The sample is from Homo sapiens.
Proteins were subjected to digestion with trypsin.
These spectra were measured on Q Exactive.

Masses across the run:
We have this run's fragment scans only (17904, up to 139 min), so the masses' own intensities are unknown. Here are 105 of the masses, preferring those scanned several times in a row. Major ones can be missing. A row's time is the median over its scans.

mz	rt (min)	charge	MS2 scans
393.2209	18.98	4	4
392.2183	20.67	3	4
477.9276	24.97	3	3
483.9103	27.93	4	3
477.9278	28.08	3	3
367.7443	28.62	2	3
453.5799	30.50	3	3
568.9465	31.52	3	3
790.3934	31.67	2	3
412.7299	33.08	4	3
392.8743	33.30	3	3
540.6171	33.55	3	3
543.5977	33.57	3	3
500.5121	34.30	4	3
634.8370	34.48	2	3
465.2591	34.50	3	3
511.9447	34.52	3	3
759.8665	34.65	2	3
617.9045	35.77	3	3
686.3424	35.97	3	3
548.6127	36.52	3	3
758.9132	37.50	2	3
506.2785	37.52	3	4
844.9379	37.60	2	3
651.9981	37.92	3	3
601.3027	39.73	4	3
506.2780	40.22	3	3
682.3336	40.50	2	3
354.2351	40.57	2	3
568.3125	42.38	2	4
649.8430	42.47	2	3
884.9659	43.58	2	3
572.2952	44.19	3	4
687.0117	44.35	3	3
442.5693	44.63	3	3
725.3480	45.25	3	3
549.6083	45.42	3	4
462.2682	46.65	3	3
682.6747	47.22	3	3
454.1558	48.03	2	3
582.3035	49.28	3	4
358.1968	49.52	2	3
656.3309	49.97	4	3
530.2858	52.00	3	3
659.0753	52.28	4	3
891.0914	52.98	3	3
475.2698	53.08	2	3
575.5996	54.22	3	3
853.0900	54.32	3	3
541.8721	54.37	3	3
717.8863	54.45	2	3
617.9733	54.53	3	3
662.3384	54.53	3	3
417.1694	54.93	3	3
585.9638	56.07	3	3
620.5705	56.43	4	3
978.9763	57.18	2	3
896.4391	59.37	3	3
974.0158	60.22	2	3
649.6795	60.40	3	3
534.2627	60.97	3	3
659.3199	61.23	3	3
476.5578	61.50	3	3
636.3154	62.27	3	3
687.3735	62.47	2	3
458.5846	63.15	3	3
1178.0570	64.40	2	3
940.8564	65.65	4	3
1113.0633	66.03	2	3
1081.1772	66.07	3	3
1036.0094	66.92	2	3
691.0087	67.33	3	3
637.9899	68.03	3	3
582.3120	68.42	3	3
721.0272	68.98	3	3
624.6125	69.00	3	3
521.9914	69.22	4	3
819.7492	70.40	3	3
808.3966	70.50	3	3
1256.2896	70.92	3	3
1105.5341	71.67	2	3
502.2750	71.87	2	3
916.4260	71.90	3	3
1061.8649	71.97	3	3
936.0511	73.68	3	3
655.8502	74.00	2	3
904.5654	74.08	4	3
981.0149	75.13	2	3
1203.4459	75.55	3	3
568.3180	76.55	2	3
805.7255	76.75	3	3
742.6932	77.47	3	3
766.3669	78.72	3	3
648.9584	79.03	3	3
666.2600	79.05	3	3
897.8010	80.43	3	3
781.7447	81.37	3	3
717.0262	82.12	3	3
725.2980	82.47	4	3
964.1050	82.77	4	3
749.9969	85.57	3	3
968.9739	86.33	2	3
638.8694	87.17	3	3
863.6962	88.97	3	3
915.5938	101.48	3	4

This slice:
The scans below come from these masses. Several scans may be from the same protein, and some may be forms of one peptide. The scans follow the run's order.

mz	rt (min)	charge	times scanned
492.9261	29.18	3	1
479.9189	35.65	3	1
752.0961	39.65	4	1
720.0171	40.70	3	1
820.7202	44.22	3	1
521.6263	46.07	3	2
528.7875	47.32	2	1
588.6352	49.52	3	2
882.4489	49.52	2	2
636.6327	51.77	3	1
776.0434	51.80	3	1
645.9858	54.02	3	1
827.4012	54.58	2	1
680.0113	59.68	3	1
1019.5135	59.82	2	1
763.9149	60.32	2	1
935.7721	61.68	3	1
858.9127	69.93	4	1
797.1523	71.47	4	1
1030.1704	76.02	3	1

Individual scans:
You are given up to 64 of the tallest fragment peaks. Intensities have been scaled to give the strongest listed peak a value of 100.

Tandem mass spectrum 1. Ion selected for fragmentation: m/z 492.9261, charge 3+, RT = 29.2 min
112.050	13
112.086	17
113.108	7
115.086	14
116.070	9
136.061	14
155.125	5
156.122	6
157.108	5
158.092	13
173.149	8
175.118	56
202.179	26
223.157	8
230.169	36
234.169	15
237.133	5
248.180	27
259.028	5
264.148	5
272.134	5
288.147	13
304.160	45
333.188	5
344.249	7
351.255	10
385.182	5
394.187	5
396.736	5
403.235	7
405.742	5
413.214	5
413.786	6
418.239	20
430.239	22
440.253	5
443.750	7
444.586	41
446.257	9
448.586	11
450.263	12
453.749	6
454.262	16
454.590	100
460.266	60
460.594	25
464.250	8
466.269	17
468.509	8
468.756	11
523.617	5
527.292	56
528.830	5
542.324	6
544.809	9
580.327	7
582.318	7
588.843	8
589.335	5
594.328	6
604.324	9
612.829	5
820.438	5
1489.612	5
Candidate: (+229.16)-RSS(+79.97)GPRPPSAR (confidence 0.55); (+229.16)-RS(+79.97)SGPRPPSAR (confidence 0.30)
Source protein: UBX domain-containing protein 2B (UBXN2B, Q14CS0)
Fragment matches (top candidate): 112.086: R-NH3 immonium; 157.108: y1-H2O; 158.092: y1-NH3; 175.118: y1; 230.169: tag ion; 264.148: y5(2+); 333.188: y3; 413.214: y4-NH3; 430.239: y4; 453.749: y9-H3PO4(2+); 460.266: precursor-H3PO4(3+); 527.292: y5; 542.324: b3-H3PO4; 820.438: y8-NH3

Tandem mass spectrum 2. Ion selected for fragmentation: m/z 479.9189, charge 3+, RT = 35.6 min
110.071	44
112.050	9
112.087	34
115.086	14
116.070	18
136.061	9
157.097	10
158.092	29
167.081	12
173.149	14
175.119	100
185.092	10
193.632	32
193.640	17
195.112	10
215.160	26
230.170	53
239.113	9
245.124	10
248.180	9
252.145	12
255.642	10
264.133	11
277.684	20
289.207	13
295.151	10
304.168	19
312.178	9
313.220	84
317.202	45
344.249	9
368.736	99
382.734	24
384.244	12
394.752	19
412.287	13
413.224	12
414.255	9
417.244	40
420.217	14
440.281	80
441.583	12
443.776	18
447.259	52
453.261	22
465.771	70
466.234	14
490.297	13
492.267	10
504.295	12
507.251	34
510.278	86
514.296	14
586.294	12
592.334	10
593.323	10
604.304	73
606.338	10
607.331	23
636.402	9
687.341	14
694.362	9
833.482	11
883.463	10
Candidate: (+229.16)-RAPVT(+79.97)PSSASR (confidence 0.99)
Source protein: Disco-interacting protein 2 homolog C (DIP2C, Q9Y2E4)
Fragment matches: 112.087: R-NH3 immonium; 158.092: y1-NH3; 175.119: y1; 193.640: b1(2+); 230.170: tag ion; 245.124: y2-NH3; 277.684: b3(2+); 368.736: b5-H3PO4(2+); 420.217: y4; 440.281: b2-NH3; 447.259: precursor-H3PO4(3+); 504.295: b8-H3PO4(2+); 507.251: y5; 586.294: y6-H2O; 604.304: y6; 636.402: b4-NH3; 687.341: y7-H3PO4; 883.463: y9-H3PO4

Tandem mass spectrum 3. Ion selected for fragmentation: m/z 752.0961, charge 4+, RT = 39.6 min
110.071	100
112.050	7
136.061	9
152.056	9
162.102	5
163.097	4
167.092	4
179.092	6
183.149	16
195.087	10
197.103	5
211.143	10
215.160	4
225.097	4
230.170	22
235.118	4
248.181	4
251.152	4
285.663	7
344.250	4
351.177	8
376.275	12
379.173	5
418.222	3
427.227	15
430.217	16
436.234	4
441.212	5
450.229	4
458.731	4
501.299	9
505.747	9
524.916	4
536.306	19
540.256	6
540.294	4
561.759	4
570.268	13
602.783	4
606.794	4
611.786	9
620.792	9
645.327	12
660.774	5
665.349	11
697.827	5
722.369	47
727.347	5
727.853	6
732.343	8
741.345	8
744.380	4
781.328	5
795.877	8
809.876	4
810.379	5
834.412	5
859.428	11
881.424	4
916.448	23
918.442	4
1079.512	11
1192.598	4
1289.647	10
Candidate: (+229.16)-RDS(+79.97)SSHEETPGSHPLYGHGEC(+57.02)K(+229.16) (confidence 0.70); (+229.16)-RDSSS(+79.97)HEETPGSHPLYGHGEC(+57.02)K(+229.16) (confidence 0.15); (+229.16)-RDSS(+79.97)SHEETPGSHPLYGHGEC(+57.02)K(+229.16) (confidence 0.10)
Source protein: Forkhead box protein P4 (FOXP4, Q8IVH2)
Fragment matches (top candidate): 110.071: H immonium; 167.092: internal GH-CO; 183.149: internal PL-CO; 195.087: internal GH; 197.103: internal SH-CO; 211.143: internal PL; 225.097: internal SH; 230.170: tag ion; 235.118: internal HP; 251.152: b2(2+); 285.663: b3-H3PO4(2+); 376.275: y1; 379.173: internal PGSH; 430.217: y5(2+); 458.731: y6(2+); 501.299: b2; 505.747: b7-H3PO4(2+); 536.306: y2; 540.256: y7(2+); 570.268: b8-H3PO4(2+); 620.792: b9-H3PO4(2+); 645.327: y9(2+); 660.774: b9-H2O(2+); 665.349: y3; 697.827: b11-H3PO4(2+); 722.369: y4; 741.345: b12-H3PO4(2+); 744.380: b5-H3PO4; 781.328: b12-H2O(2+); 809.876: b13-H3PO4(2+); 810.379: b13-H3PO4(2+) iso1; 834.412: y13(2+); 859.428: y5; 916.448: y6; 1079.512: y7; 1192.598: y8; 1289.647: y9

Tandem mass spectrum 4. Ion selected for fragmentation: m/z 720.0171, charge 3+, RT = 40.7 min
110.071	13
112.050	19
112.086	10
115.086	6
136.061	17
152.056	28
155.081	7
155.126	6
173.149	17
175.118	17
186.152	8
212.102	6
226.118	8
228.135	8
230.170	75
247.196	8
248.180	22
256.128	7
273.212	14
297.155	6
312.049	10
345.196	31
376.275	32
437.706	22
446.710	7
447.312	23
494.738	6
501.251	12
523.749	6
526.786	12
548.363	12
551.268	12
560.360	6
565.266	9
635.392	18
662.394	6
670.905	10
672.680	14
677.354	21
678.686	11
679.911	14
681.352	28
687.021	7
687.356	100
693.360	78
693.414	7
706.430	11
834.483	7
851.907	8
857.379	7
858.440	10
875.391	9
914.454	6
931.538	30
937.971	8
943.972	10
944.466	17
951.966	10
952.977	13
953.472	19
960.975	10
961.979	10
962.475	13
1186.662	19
Candidate: (+229.16)-DSSC(+57.02)GRPGT(+79.97)PGAASTAK(+229.16) (confidence 0.80); (+229.16)-DSS(+79.97)C(+57.02)GRPGTPGAASTAK(+229.16) (confidence 0.15); (+229.16)-DS(+79.97)SC(+57.02)GRPGTPGAASTAK(+229.16) (confidence 0.05)
Source protein: Potassium/sodium hyperpolarization-activated cyclic nucleotide-gated channel 2 (HCN2, Q9UL51)
Fragment matches (top candidate): 112.086: R-NH3 immonium; 226.118: internal PGA; 230.170: tag ion; 297.155: internal PGAA; 345.196: b1; 376.275: y1; 437.706: b6-H2O(2+); 446.710: b6(2+); 447.312: y2; 501.251: b3-H2O; 523.749: b8(2+); 548.363: y3; 565.266: b9-H3PO4(2+); 635.392: y4; 687.356: precursor-H3PO4(3+); 706.430: y5; 834.483: y7; 858.440: y16-H3PO4(2+); 875.391: b6-NH3; 931.538: y8

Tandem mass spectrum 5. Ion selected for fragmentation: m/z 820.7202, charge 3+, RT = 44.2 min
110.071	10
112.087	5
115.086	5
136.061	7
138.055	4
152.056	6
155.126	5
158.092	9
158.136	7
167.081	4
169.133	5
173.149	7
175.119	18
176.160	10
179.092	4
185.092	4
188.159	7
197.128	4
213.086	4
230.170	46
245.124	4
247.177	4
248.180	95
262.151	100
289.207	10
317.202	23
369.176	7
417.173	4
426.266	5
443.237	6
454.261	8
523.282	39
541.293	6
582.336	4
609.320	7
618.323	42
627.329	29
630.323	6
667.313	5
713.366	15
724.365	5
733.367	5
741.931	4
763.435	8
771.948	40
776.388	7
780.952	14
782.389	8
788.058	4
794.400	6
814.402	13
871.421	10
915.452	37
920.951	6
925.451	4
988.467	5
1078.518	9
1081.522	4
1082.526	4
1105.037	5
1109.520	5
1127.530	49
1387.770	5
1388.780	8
Candidate: not identified

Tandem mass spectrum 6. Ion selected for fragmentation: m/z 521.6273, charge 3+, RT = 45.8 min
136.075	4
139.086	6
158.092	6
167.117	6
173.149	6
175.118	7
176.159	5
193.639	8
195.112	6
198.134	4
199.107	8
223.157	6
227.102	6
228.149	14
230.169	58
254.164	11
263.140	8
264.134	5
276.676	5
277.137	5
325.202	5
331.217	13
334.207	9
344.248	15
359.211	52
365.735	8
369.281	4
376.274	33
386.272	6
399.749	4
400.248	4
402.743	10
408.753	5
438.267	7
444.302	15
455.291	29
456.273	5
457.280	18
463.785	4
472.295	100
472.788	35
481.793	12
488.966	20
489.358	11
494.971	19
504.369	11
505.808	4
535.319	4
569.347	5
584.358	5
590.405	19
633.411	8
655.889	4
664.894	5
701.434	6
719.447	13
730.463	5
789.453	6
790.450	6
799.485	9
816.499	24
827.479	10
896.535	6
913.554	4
Candidate: (+229.16)-RS(+79.97)PPPETIK(+229.16) (confidence 0.99)
Source protein: Probable JmjC domain-containing histone demethylation protein 2C (JMJD1C, Q15652)
Fragment matches: 193.639: b1(2+); 228.149: b2-H3PO4(2+); 230.169: tag ion; 276.676: b3-H3PO4(2+); 277.137: b2(2+); 325.202: b4-H3PO4(2+); 376.274: y1; 386.272: b1; 399.749: y5-H2O(2+); 408.753: y5(2+); 455.291: b2-H3PO4; 457.280: y6(2+); 488.966: precursor-H3PO4(3+); 489.358: y2; 505.808: y7(2+); 590.405: y3; 701.434: y4-H2O; 719.447: y4; 816.499: y5; 913.554: y6

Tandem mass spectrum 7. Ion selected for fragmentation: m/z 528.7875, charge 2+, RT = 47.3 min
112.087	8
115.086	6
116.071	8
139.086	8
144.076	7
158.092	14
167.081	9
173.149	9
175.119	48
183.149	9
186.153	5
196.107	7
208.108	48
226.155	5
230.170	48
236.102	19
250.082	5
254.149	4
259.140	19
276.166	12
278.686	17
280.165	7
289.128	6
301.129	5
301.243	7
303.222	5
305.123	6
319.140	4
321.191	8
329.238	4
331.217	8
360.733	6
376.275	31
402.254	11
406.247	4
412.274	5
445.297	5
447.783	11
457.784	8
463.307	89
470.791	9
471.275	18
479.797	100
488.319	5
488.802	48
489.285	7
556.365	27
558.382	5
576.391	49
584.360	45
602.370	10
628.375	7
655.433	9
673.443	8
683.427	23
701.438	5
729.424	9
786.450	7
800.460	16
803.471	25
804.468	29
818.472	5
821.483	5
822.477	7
Candidate: (+229.16)-TAS(+79.97)LVTR (confidence 0.99)
Source protein: Serine/threonine-protein kinase TAO1 (TAOK1, Q7L7X3)
Fragment matches: 112.087: R-NH3 immonium; 158.092: y1-NH3; 175.119: y1; 230.170: tag ion; 259.140: y2-NH3; 276.166: y2; 303.222: a1; 331.217: b1; 402.254: b2; 471.275: b3-H3PO4; 479.797: precursor-H3PO4(2+); 488.319: y4; 584.360: b4-H3PO4; 628.375: y6-H3PO4; 683.427: b5-H3PO4

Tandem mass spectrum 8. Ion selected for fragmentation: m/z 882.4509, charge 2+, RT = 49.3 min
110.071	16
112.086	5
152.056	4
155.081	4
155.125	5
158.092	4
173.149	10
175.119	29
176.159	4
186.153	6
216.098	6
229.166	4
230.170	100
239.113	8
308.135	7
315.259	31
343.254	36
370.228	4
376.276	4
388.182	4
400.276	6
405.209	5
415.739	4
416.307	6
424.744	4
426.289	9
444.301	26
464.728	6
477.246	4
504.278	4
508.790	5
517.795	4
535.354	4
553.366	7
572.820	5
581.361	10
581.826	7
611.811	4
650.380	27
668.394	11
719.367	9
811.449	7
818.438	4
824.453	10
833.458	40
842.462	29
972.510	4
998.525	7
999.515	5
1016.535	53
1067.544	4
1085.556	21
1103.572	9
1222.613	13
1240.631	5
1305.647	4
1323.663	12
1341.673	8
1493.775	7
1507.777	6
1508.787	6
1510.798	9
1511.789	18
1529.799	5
Candidate: (+229.16)-ITHS(+79.97)PTVSQVTER (confidence 0.99)
Source protein: Ankyrin-1 (ANK1, P16157)
Fragment matches: 110.071: H immonium; 112.086: R-NH3 immonium; 158.092: y1-NH3; 175.119: y1; 216.098: internal SQ; 230.170: tag ion; 239.113: internal TH; 315.259: a1; 343.254: b1; 388.182: y3-NH3; 405.209: y3; 416.307: a2; 424.744: b6-H3PO4(2+); 426.289: b2-H2O; 444.301: b2; 464.728: b6-H2O(2+); 504.278: y4; 517.795: b8-H3PO4(2+); 553.366: a3; 581.361: b3; 581.826: b9-H3PO4(2+); 611.811: y11-H3PO4(2+); 650.380: b4-H3PO4; 719.367: y6; 818.438: y7; 833.458: precursor-H3PO4(2+); 998.525: y9-H2O; 999.515: y9-NH3; 1016.535: y9; 1085.556: y10-H3PO4; 1222.613: y11-H3PO4; 1323.663: y12-H3PO4; 1341.673: b10-H2O

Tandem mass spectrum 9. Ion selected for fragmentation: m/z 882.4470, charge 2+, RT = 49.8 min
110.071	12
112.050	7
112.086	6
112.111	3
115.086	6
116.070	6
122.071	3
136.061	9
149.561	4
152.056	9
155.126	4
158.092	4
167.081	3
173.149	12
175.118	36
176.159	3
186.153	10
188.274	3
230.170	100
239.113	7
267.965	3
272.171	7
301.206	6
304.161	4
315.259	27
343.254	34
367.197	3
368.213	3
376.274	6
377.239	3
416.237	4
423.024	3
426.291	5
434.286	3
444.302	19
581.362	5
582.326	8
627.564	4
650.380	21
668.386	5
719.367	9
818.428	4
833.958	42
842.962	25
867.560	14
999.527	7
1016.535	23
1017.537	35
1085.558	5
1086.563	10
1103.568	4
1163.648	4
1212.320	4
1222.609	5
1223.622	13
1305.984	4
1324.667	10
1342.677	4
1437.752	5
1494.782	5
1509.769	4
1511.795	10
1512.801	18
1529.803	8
Same precursor as scan 8. Shared peaks include scan 8's b1, b2, b3, y1, y6, y7 and y9.
Candidate: (+229.16)-ITHS(+79.97)PTVSQVTER (confidence 0.98)
Source protein: Ankyrin-1 (ANK1, P16157)
Fragment matches: 110.071: H immonium; 112.086: R-NH3 immonium; 158.092: y1-NH3; 175.118: y1; 230.170: tag ion; 304.161: y2; 315.259: a1; 343.254: b1; 426.291: b2-H2O; 444.302: b2; 581.362: b3; 650.380: b4-H3PO4; 719.367: y6; 818.428: y7; 1016.535: y9; 1085.558: y10-H3PO4; 1222.609: y11-H3PO4

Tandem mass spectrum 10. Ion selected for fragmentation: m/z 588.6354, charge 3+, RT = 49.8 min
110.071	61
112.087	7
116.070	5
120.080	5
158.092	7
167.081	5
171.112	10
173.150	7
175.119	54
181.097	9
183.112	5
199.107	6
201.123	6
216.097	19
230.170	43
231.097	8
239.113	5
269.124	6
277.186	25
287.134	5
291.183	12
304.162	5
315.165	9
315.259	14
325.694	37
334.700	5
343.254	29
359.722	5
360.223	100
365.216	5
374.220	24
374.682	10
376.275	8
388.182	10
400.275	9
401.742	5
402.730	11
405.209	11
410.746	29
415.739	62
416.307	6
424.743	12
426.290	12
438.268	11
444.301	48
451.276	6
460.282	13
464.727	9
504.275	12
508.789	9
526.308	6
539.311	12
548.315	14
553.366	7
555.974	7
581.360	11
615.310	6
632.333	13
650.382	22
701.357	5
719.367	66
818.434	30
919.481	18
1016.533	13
The same neutral mass as scan 8, in a different charge state. Shared peaks include scan 8's b2, b3, y1, y3, y4, y6, y7 and y9.
Candidate: (+229.16)-ITHS(+79.97)PTVSQVTER (confidence 0.99)
Source protein: Ankyrin-1 (ANK1, P16157)
Fragment matches: 110.071: H immonium; 112.087: R-NH3 immonium; 158.092: y1-NH3; 171.112: internal PT-CO; 175.119: y1; 181.097: internal PT-H2O; 183.112: internal TV-H2O; 199.107: internal PT; 201.123: internal TV; 216.097: internal SQ; 230.170: tag ion; 231.097: internal TE; 239.113: internal TH; 287.134: y2-NH3; 291.183: b3(2+); 304.162: y2; 315.165: internal VSQ; 315.259: a1; 325.694: b4-H3PO4(2+); 343.254: b1; 374.220: b5-H3PO4(2+); 374.682: b4(2+); 388.182: y3-NH3; 405.209: y3; 416.307: a2; 424.743: b6-H3PO4(2+); 426.290: b2-H2O; 444.301: b2; 464.727: b6-H2O(2+); 504.275: y4; 553.366: a3; 555.974: precursor-H3PO4(3+); 581.360: b3; 615.310: y5-NH3; 632.333: y5; 650.382: b4-H3PO4; 701.357: y6-H2O; 719.367: y6; 818.434: y7; 919.481: y8; 1016.533: y9

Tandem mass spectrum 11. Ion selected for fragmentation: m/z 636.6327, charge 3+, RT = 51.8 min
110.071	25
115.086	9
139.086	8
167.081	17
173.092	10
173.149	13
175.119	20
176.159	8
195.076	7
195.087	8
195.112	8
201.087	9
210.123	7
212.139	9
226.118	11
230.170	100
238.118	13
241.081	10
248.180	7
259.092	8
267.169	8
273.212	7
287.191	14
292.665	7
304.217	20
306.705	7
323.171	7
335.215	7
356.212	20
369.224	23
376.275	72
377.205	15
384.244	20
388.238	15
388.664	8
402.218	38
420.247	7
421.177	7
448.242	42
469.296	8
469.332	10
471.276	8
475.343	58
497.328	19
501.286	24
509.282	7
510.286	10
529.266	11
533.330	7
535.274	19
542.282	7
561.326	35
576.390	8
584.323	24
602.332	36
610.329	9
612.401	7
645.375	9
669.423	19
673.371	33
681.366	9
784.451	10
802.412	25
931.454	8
Candidate: (+229.16)-SAM(+15.99)PFTASPASS(+79.97)TTAR (confidence 0.15); (+229.16)-SAM(+15.99)PFTAS(+79.97)PASSTTAR (confidence 0.10); (+229.16)-SAM(+15.99)PFTASPASST(+79.97)TAR (confidence 0.05); (+229.16)-LGSGEY(+79.97)TAEELC(+57.02)IR at M+1 (confidence 0.05); anything else (confidence 0.65)
Source protein: PDZ and LIM domain protein 1 (PDLIM1, O00151), if the peptide is right
Fragment matches (top candidate): 175.119: y1; 230.170: tag ion; 388.238: b2; 471.276: b3-CH4SO; 535.274: b3

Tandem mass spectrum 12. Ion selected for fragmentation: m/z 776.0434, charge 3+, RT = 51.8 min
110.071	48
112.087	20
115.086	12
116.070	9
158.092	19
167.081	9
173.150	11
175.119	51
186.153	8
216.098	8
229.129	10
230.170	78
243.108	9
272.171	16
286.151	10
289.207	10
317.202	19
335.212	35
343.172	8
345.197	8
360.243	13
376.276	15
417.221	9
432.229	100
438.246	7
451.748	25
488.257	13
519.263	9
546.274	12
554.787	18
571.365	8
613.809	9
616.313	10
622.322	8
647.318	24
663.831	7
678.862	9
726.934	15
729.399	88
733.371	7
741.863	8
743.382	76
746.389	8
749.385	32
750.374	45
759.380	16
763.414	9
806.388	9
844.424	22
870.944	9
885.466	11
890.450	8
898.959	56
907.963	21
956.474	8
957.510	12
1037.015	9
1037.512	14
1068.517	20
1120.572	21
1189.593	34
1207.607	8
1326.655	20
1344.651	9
Candidate: (+229.16)-S(+79.97)N(+0.98)SQVRHSYIDLQAGGGAR (confidence 0.85); (+229.16)-S(+79.97)NSQ(+0.98)VRHSYIDLQAGGGAR (confidence 0.05)
Source protein: Protein FAM171A2 (FAM171A2, A8MVW0)
Fragment matches (top candidate): 110.071: H immonium; 112.087: R-NH3 immonium; 158.092: y1-NH3; 175.119: y1; 216.098: internal SQ; 229.129: y2-NH3; 230.170: tag ion; 243.108: internal AGGG; 286.151: y3-NH3; 343.172: y4-NH3; 417.221: y5; 488.257: y6; 554.787: b8-H3PO4(2+); 616.313: y7; 663.831: y13-H2O(2+); 729.399: y8; 743.382: precursor-H3PO4(3+); 750.374: b11-H3PO4(2+); 844.424: y9; 870.944: b13-H3PO4(2+); 898.959: y17-H2O(2+); 907.963: y17(2+); 956.474: y18-H2O(2+); 957.510: y10; 1120.572: y11; 1189.593: y12-H2O; 1207.607: y12; 1326.655: y13-H2O; 1344.651: y13

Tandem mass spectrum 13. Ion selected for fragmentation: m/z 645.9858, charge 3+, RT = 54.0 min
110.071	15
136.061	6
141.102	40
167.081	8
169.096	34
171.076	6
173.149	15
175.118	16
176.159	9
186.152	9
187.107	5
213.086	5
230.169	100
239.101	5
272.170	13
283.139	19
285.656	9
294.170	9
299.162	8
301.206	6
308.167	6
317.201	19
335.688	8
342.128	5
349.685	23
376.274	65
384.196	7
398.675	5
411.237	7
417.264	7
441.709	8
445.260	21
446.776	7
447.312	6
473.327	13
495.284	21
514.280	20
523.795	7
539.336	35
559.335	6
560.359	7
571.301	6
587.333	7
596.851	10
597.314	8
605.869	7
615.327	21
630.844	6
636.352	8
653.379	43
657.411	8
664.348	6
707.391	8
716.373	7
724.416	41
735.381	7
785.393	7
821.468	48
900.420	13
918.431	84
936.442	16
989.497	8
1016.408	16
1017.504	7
Candidate: (+229.16)-SQS(+79.97)TTSDVPANYK(+229.16) (confidence 0.85); (+229.16)-SQST(+79.97)TSDVPANYK(+229.16) (confidence 0.10)
Source protein: TBC1 domain family member 22B (TBC1D22B, Q9NU19)
Fragment matches (top candidate): 141.102: internal PA-CO; 169.096: internal PA; 230.169: tag ion; 283.139: internal PAN; 317.201: b1; 376.274: y1; 411.237: y5(2+); 417.264: a2; 445.260: b2; 514.280: b3-H3PO4; 539.336: y2; 615.327: b4-H3PO4; 636.352: y3-NH3; 653.379: y3; 707.391: y4-NH3; 716.373: b5-H3PO4; 724.416: y4; 821.468: y5; 918.431: b7-H3PO4; 1016.408: b7; 1017.504: b8-H3PO4

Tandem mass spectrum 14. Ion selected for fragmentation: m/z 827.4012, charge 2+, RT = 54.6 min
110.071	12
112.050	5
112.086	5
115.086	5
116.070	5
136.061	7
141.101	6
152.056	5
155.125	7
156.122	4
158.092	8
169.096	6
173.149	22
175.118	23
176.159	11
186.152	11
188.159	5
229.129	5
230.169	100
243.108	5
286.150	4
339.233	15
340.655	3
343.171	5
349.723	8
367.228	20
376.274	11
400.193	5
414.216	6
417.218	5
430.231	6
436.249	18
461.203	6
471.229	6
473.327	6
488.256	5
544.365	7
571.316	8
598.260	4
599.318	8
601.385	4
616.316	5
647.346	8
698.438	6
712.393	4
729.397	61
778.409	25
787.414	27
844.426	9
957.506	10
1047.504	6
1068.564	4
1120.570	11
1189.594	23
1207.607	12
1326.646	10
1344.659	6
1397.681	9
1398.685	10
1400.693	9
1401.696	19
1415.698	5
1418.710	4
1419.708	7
Relative to scan 12, this peptide measures about 672.32 Da lighter. Recurring here: that scan's y1, y5, y6, y7, y8, y9, y10 and y11.
Candidate: (+229.16)-HS(+79.97)YIDLQAGGGAR (confidence 0.99)
Source protein: Protein FAM171A2 (FAM171A2, A8MVW0)
Fragment matches: 110.071: H immonium; 112.086: R-NH3 immonium; 158.092: y1-NH3; 175.118: y1; 229.129: y2-NH3; 230.169: tag ion; 243.108: internal AGGG; 286.150: y3-NH3; 339.233: a1; 343.171: y4-NH3; 367.228: b1; 400.193: y5-NH3; 417.218: y5; 436.249: b2-H3PO4; 471.229: y6-NH3; 488.256: y6; 599.318: b3-H3PO4; 616.316: y7; 712.393: b4-H3PO4; 729.397: y8; 778.409: precursor-H3PO4(2+); 844.426: y9; 957.506: y10; 1068.564: b7-H3PO4; 1120.570: y11; 1189.594: y12-H3PO4

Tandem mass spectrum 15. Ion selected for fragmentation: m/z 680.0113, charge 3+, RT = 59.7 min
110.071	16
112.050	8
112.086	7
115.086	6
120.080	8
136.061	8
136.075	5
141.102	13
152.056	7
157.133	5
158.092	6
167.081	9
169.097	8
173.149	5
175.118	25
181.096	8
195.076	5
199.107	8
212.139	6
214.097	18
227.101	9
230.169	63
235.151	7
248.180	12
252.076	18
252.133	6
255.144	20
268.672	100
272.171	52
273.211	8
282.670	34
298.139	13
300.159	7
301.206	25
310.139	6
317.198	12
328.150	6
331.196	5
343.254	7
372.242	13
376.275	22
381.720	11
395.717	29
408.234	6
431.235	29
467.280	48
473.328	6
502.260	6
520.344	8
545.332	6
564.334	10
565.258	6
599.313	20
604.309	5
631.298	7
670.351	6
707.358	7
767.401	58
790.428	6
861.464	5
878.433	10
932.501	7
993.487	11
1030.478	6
Candidate: (+229.16)-APS(+79.97)PPEAALQPAPTEPR (confidence 0.99)
Source protein: Protein kintoun (DNAAF2, Q9NVR5)
Fragment matches: 112.086: R-NH3 immonium; 158.092: y1-NH3; 175.118: y1; 230.169: tag ion; 255.144: y2-NH3; 272.171: y2; 273.211: a1; 298.139: internal PEA; 300.159: y5(2+); 301.206: b1; 310.139: internal PTE-H2O; 328.150: internal PTE; 467.280: b3-H3PO4; 502.260: y4; 564.334: b4-H3PO4; 565.258: b3; 599.313: y5; 670.351: y6; 767.401: y7; 790.428: b6-H3PO4; 861.464: b7-H3PO4; 878.433: y8-NH3; 932.501: b8-H3PO4; 1030.478: b8

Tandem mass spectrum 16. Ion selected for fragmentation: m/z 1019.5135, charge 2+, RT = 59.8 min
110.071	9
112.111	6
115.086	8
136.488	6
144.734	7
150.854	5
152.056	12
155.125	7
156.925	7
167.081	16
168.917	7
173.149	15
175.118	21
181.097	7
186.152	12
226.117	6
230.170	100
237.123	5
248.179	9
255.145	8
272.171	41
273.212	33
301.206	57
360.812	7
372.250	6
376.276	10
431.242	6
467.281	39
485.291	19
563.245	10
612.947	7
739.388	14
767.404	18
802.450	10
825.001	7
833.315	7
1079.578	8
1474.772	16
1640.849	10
Same neutral mass as scan 15, in a different charge state and at about the same time. Recurring here: that scan's b1, y1, y2 and y7.
Candidate: (+229.16)-APS(+79.97)PPEAALQPAPTEPR (confidence 0.90)
Source protein: Protein kintoun (DNAAF2, Q9NVR5)
Fragment matches: 175.118: y1; 230.170: tag ion; 255.145: y2-NH3; 272.171: y2; 273.212: a1; 301.206: b1; 467.281: b3-H3PO4; 767.404: y7; 1079.578: y10

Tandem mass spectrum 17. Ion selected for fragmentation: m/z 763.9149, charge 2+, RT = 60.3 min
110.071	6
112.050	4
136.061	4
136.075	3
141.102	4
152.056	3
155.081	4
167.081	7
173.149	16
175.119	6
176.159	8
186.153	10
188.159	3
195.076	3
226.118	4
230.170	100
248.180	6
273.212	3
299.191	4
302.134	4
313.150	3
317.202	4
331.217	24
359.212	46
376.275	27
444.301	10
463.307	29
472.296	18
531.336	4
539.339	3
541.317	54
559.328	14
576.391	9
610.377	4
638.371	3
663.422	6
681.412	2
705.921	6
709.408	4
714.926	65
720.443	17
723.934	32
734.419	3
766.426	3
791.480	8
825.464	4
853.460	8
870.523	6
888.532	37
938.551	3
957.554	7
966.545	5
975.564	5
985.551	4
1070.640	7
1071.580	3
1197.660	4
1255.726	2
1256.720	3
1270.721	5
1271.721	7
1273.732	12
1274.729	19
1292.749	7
Candidate: (+229.16)-ELS(+79.97)PAGSISK(+229.16) (confidence 0.99)
Source protein: Poly(A)-specific ribonuclease PARN (PARN, O95453)
Fragment matches: 226.118: internal PAG; 230.170: tag ion; 313.150: internal PAGS; 331.217: a1; 359.212: b1; 376.275: y1; 444.301: a2; 463.307: y2; 472.296: b2; 541.317: b3-H3PO4; 576.391: y3; 638.371: b4-H3PO4; 663.422: y4; 709.408: b5-H3PO4; 714.926: precursor-H3PO4(2+); 720.443: y5; 766.426: b6-H3PO4; 791.480: y6; 853.460: b7-H3PO4; 870.523: y7-H2O; 888.532: y7; 957.554: y8-H3PO4; 966.545: b8-H3PO4; 1070.640: y9-H3PO4

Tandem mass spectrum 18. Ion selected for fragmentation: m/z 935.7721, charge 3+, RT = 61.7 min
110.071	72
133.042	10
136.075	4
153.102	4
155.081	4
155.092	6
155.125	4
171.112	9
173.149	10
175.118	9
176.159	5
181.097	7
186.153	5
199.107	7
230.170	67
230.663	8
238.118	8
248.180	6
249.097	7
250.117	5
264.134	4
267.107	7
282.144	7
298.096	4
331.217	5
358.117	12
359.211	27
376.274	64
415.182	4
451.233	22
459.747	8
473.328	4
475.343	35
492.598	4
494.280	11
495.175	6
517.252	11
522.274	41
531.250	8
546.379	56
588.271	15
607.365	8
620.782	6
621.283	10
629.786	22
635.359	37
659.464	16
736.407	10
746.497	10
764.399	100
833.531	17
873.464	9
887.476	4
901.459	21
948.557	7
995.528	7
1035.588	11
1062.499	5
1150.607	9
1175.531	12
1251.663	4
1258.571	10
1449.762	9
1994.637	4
Candidate: (+229.16)-EYIEHC(+57.02)NT(+79.97)PTTDSDSSIAVK(+229.16) (confidence 0.99)
Source protein: Protein kintoun (DNAAF2, Q9NVR5)
Fragment matches: 110.071: H immonium; 133.042: C(cam) immonium; 136.075: Y immonium; 171.112: internal AV; 181.097: internal PT-H2O; 199.107: internal PT; 230.170: tag ion; 249.097: internal EH-H2O; 267.107: internal EH; 298.096: internal HC(+57.02); 331.217: a1; 359.211: b1; 376.274: y1; 415.182: internal PTTD; 451.233: b5(2+); 475.343: y2; 494.280: a2; 522.274: b2; 531.250: b6(2+); 546.379: y3; 588.271: b7(2+); 607.365: a3; 629.786: b8-H3PO4(2+); 635.359: b3; 659.464: y4; 736.407: a4; 746.497: y5; 764.399: b4; 833.531: y6; 873.464: a5; 901.459: b5; 948.557: y7; 1035.588: y8; 1150.607: y9; 1175.531: b7; 1251.663: y10; 1258.571: b8-H3PO4; 1449.762: y12

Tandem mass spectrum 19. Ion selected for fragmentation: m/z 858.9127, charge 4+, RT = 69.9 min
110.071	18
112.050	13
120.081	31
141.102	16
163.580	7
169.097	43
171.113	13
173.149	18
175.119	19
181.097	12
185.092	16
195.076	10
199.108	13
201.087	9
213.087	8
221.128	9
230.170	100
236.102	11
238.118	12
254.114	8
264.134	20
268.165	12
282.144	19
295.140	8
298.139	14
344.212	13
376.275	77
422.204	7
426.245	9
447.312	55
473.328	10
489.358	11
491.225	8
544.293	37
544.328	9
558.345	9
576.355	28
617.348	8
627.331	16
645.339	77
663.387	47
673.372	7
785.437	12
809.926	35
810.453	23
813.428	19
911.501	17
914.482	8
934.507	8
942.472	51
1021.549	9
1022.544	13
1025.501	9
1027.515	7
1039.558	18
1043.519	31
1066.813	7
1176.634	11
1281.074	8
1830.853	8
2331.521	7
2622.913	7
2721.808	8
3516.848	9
Candidate: (+229.16)-NAETPAETPTTAEAC(+57.02)S(+79.97)PSPAVQTFSEAK(+229.16) at M+2 (confidence 0.40); (+229.16)-NAETPAETPTTAEAC(+57.02)SPS(+79.97)PAVQTFSEAK(+229.16) at M+2 (confidence 0.35); (+229.16)-NAETPAETPT(+79.97)TAEAC(+57.02)SPSPAVQTFSEAK(+229.16) at M+2 (confidence 0.10); (+229.16)-NAETPAETPTT(+79.97)AEAC(+57.02)SPSPAVQTFSEAK(+229.16) at M+2 (confidence 0.05)
Source protein: Zinc finger and BTB domain-containing protein 40 (ZBTB40, Q9NUA8)
Fragment matches (top candidate): 120.081: F immonium; 141.102: internal PA-CO; 169.097: internal PA; 171.113: internal AV; 181.097: internal TP-H2O; 185.092: internal PS; 199.108: internal TP; 201.087: internal AE; 230.170: tag ion; 264.134: internal PSP-H2O; 268.165: internal PAV; 282.144: internal PSP; 298.139: internal PAE; 344.212: b1; 376.275: y1; 447.312: y2; 544.293: b3; 558.345: y3-H2O; 576.355: y3; 617.348: a4; 627.331: b4-H2O; 645.339: b4; 663.387: y4; 785.437: a6; 810.453: y5; 813.428: b6; 911.501: y6; 914.482: a7; 942.472: b7; 1021.549: y7-H2O; 1022.544: y7-H2O iso1; 1025.501: b8-H2O; 1039.558: y7; 1043.519: b8

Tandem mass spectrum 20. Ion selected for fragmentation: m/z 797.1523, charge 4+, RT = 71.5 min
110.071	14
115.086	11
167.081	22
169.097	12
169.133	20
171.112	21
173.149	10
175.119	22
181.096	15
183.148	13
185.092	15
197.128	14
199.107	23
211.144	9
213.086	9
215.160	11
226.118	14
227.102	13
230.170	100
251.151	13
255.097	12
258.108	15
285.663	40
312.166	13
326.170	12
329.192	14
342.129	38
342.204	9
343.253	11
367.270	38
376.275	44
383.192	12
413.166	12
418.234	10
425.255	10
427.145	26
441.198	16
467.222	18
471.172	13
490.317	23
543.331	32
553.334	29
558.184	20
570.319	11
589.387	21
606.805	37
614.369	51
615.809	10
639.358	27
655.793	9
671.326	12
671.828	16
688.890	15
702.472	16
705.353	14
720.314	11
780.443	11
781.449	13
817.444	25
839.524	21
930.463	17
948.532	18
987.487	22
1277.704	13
Candidate: (+229.16)-RDS(+79.97)LTSPEDELGAEVGDEAGDK(+229.16)K(+229.16) (confidence 0.95)
Source protein: Protein FAM171A2 (FAM171A2, A8MVW0)
Fragment matches: 230.170: tag ion; 251.151: b2(2+); 258.108: internal GAE; 285.663: b3-H3PO4(2+); 342.129: internal PED; 342.204: b4-H3PO4(2+); 367.270: y2(2+); 376.275: y1; 471.172: internal PEDE; 553.334: y6(2+); 570.319: b3-H3PO4; 606.805: b9-H3PO4(2+); 639.358: y8(2+); 655.793: b9(2+); 671.326: b10-H3PO4(2+); 671.828: b10-H3PO4(2+) iso1; 688.890: y9(2+); 720.314: b10(2+); 817.444: y12(2+); 1277.704: y8

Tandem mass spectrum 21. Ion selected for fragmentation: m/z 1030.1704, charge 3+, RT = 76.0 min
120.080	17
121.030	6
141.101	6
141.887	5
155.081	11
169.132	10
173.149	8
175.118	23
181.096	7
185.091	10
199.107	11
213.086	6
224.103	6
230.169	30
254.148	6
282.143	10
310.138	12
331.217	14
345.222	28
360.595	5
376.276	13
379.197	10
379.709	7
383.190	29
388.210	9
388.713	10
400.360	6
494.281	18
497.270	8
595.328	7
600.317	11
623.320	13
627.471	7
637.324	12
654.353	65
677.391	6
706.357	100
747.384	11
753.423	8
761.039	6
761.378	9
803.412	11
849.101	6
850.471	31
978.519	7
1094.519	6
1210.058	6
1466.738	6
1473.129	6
Candidate: (+229.16)-TYET(+79.97)PPPSPGLDPTFSNQPVPPDAVR (confidence 0.75); (+229.16)-TYETPPPS(+79.97)PGLDPTFSNQPVPPDAVR (confidence 0.10); anything else (confidence 0.15)
Source protein: MAGUK p55 subfamily member 2 (MPP2, Q14168)
Fragment matches (top candidate): 120.080: F immonium; 155.081: internal PG; 175.118: y1; 181.096: internal PT-H2O; 185.091: internal PS; 199.107: internal PT; 213.086: internal DP; 230.169: tag ion; 282.143: internal PPS; 310.138: internal PPD; 331.217: b1; 345.222: y3; 379.197: internal PPPS; 383.190: internal PGLD; 494.281: b2; 595.328: a3; 623.320: b3; 637.324: y6-NH3; 654.353: y6; 706.357: b4-H3PO4; 753.423: y7; 803.412: b5-H3PO4; 850.471: y8; 978.519: y9; 1466.738: b12-H3PO4

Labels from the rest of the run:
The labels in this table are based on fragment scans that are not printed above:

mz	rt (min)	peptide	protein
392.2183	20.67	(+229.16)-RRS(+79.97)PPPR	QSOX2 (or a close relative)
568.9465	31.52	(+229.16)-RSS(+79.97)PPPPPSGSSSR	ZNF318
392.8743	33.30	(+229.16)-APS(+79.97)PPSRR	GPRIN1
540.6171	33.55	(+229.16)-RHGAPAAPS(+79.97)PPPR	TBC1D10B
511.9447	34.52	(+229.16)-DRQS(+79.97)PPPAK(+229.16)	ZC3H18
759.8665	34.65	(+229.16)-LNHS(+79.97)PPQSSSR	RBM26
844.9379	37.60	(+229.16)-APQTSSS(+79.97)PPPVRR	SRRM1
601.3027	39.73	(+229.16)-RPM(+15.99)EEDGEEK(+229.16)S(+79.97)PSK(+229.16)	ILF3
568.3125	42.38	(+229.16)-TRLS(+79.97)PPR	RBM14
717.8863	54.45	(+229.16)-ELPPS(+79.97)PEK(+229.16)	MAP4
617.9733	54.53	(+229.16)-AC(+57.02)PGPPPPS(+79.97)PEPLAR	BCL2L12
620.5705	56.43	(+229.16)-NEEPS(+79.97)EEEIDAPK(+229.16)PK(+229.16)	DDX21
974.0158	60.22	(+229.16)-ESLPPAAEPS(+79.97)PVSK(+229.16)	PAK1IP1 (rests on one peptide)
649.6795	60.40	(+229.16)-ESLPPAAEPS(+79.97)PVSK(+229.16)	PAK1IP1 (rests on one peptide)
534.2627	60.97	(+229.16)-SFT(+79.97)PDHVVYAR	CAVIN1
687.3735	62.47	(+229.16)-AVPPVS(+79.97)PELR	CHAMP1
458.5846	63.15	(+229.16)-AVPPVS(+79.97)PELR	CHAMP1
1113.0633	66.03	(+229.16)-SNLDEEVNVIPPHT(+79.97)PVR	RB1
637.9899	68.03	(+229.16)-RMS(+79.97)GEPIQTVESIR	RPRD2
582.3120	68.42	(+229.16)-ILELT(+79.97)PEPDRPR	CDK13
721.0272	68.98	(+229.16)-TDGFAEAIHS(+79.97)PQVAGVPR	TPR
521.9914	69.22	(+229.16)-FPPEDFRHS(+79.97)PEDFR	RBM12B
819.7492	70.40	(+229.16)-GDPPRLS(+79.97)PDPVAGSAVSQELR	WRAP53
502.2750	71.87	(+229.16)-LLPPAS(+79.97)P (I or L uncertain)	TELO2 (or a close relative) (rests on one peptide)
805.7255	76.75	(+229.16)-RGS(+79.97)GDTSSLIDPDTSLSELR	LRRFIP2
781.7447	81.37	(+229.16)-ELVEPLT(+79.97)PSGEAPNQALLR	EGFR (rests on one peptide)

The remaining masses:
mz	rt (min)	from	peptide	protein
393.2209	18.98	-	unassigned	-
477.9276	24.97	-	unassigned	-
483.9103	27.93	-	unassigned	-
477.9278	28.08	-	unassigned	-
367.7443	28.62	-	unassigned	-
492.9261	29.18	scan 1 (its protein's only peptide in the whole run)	(+229.16)-RSS(+79.97)GPRPPSAR (site uncertain)	UBXN2B (rests on one peptide)
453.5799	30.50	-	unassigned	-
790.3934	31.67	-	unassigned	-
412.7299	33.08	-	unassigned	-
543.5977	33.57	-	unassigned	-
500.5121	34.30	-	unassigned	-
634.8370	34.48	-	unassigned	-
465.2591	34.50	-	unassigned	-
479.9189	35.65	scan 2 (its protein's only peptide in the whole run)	(+229.16)-RAPVT(+79.97)PSSASR	DIP2C (rests on one peptide)
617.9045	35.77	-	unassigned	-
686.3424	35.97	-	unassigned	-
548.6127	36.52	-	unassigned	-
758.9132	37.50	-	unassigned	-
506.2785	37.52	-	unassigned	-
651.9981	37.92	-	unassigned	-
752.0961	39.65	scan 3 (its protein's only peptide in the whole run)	(+229.16)-RDS(+79.97)SSHEETPGSHPLYGHGEC(+57.02)K(+229.16) (site uncertain)	FOXP4 (rests on one peptide)
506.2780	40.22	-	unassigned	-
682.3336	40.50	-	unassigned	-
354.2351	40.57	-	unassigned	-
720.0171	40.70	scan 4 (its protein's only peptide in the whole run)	(+229.16)-DSSC(+57.02)GRPGT(+79.97)PGAASTAK(+229.16) (site uncertain)	HCN2 (rests on one peptide)
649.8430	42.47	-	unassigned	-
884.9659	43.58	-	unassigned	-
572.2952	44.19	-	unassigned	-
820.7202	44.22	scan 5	unassigned	-
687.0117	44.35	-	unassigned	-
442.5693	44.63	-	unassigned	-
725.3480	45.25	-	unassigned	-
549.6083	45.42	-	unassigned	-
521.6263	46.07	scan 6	(+229.16)-RS(+79.97)PPPETIK(+229.16)	JMJD1C
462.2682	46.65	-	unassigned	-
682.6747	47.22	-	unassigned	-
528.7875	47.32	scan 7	(+229.16)-TAS(+79.97)LVTR	TAOK1
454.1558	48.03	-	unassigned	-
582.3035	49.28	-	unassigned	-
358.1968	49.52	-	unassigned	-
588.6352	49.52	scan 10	(+229.16)-ITHS(+79.97)PTVSQVTER	ANK1
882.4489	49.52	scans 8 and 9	(+229.16)-ITHS(+79.97)PTVSQVTER	ANK1
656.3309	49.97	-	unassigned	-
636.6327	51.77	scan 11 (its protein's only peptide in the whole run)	(+229.16)-SAM(+15.99)PFTASPASS(+79.97)TTAR (only a guess)	PDLIM1, if the peptide is right (rests on one peptide)
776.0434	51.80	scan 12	(+229.16)-S(+79.97)N(+0.98)SQVRHSYIDLQAGGGAR	FAM171A2
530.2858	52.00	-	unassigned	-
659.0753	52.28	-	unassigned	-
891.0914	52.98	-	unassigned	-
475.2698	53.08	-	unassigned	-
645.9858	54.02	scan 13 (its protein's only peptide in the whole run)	(+229.16)-SQS(+79.97)TTSDVPANYK(+229.16) (site uncertain)	TBC1D22B (rests on one peptide)
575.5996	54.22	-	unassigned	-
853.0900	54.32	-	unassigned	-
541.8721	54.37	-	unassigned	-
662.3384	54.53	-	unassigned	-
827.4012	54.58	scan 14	(+229.16)-HS(+79.97)YIDLQAGGGAR	FAM171A2
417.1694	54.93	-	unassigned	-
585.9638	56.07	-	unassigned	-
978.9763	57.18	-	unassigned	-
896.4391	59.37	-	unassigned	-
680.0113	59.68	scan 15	(+229.16)-APS(+79.97)PPEAALQPAPTEPR	DNAAF2
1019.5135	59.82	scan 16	(+229.16)-APS(+79.97)PPEAALQPAPTEPR	DNAAF2
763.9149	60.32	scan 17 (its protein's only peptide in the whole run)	(+229.16)-ELS(+79.97)PAGSISK(+229.16)	PARN (rests on one peptide)
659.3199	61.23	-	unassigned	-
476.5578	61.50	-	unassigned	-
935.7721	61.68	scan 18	(+229.16)-EYIEHC(+57.02)NT(+79.97)PTTDSDSSIAVK(+229.16)	DNAAF2
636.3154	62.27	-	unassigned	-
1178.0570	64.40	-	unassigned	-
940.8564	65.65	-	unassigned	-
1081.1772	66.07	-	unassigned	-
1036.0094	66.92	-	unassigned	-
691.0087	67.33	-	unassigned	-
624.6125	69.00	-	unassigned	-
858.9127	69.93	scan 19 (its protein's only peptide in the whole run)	(+229.16)-NAETPAETPTTAEAC(+57.02)S(+79.97)PSPAVQTFSEAK(+229.16) at M+2 (site uncertain)	ZBTB40 (rests on one peptide)
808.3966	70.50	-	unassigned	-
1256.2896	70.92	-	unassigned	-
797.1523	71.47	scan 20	(+229.16)-RDS(+79.97)LTSPEDELGAEVGDEAGDK(+229.16)K(+229.16)	FAM171A2
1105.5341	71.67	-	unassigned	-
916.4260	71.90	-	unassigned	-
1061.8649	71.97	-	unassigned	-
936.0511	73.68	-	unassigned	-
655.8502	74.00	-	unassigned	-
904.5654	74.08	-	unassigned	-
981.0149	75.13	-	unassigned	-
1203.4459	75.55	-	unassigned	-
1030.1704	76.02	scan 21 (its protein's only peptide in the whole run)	(+229.16)-TYET(+79.97)PPPSPGLDPTFSNQPVPPDAVR (site uncertain)	MPP2 (rests on one peptide)
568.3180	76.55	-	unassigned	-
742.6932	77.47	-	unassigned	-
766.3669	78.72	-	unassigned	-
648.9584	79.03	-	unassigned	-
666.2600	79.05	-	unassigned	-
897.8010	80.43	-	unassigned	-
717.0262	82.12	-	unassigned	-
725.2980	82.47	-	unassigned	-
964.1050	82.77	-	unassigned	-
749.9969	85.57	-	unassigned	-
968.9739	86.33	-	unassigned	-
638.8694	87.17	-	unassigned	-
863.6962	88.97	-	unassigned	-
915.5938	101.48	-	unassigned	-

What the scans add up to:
- Scans 12, 14 and 20: 3 peptides of Protein FAM171A2 (FAM171A2, A8MVW0). These scans cover residues 662-680 and 787-809 of its 826 residues.
- Scans 15, 16 and 18: 2 peptides of Protein kintoun (DNAAF2, Q9NVR5). These scans cover residues 238-254 and 696-715 of its 837 residues.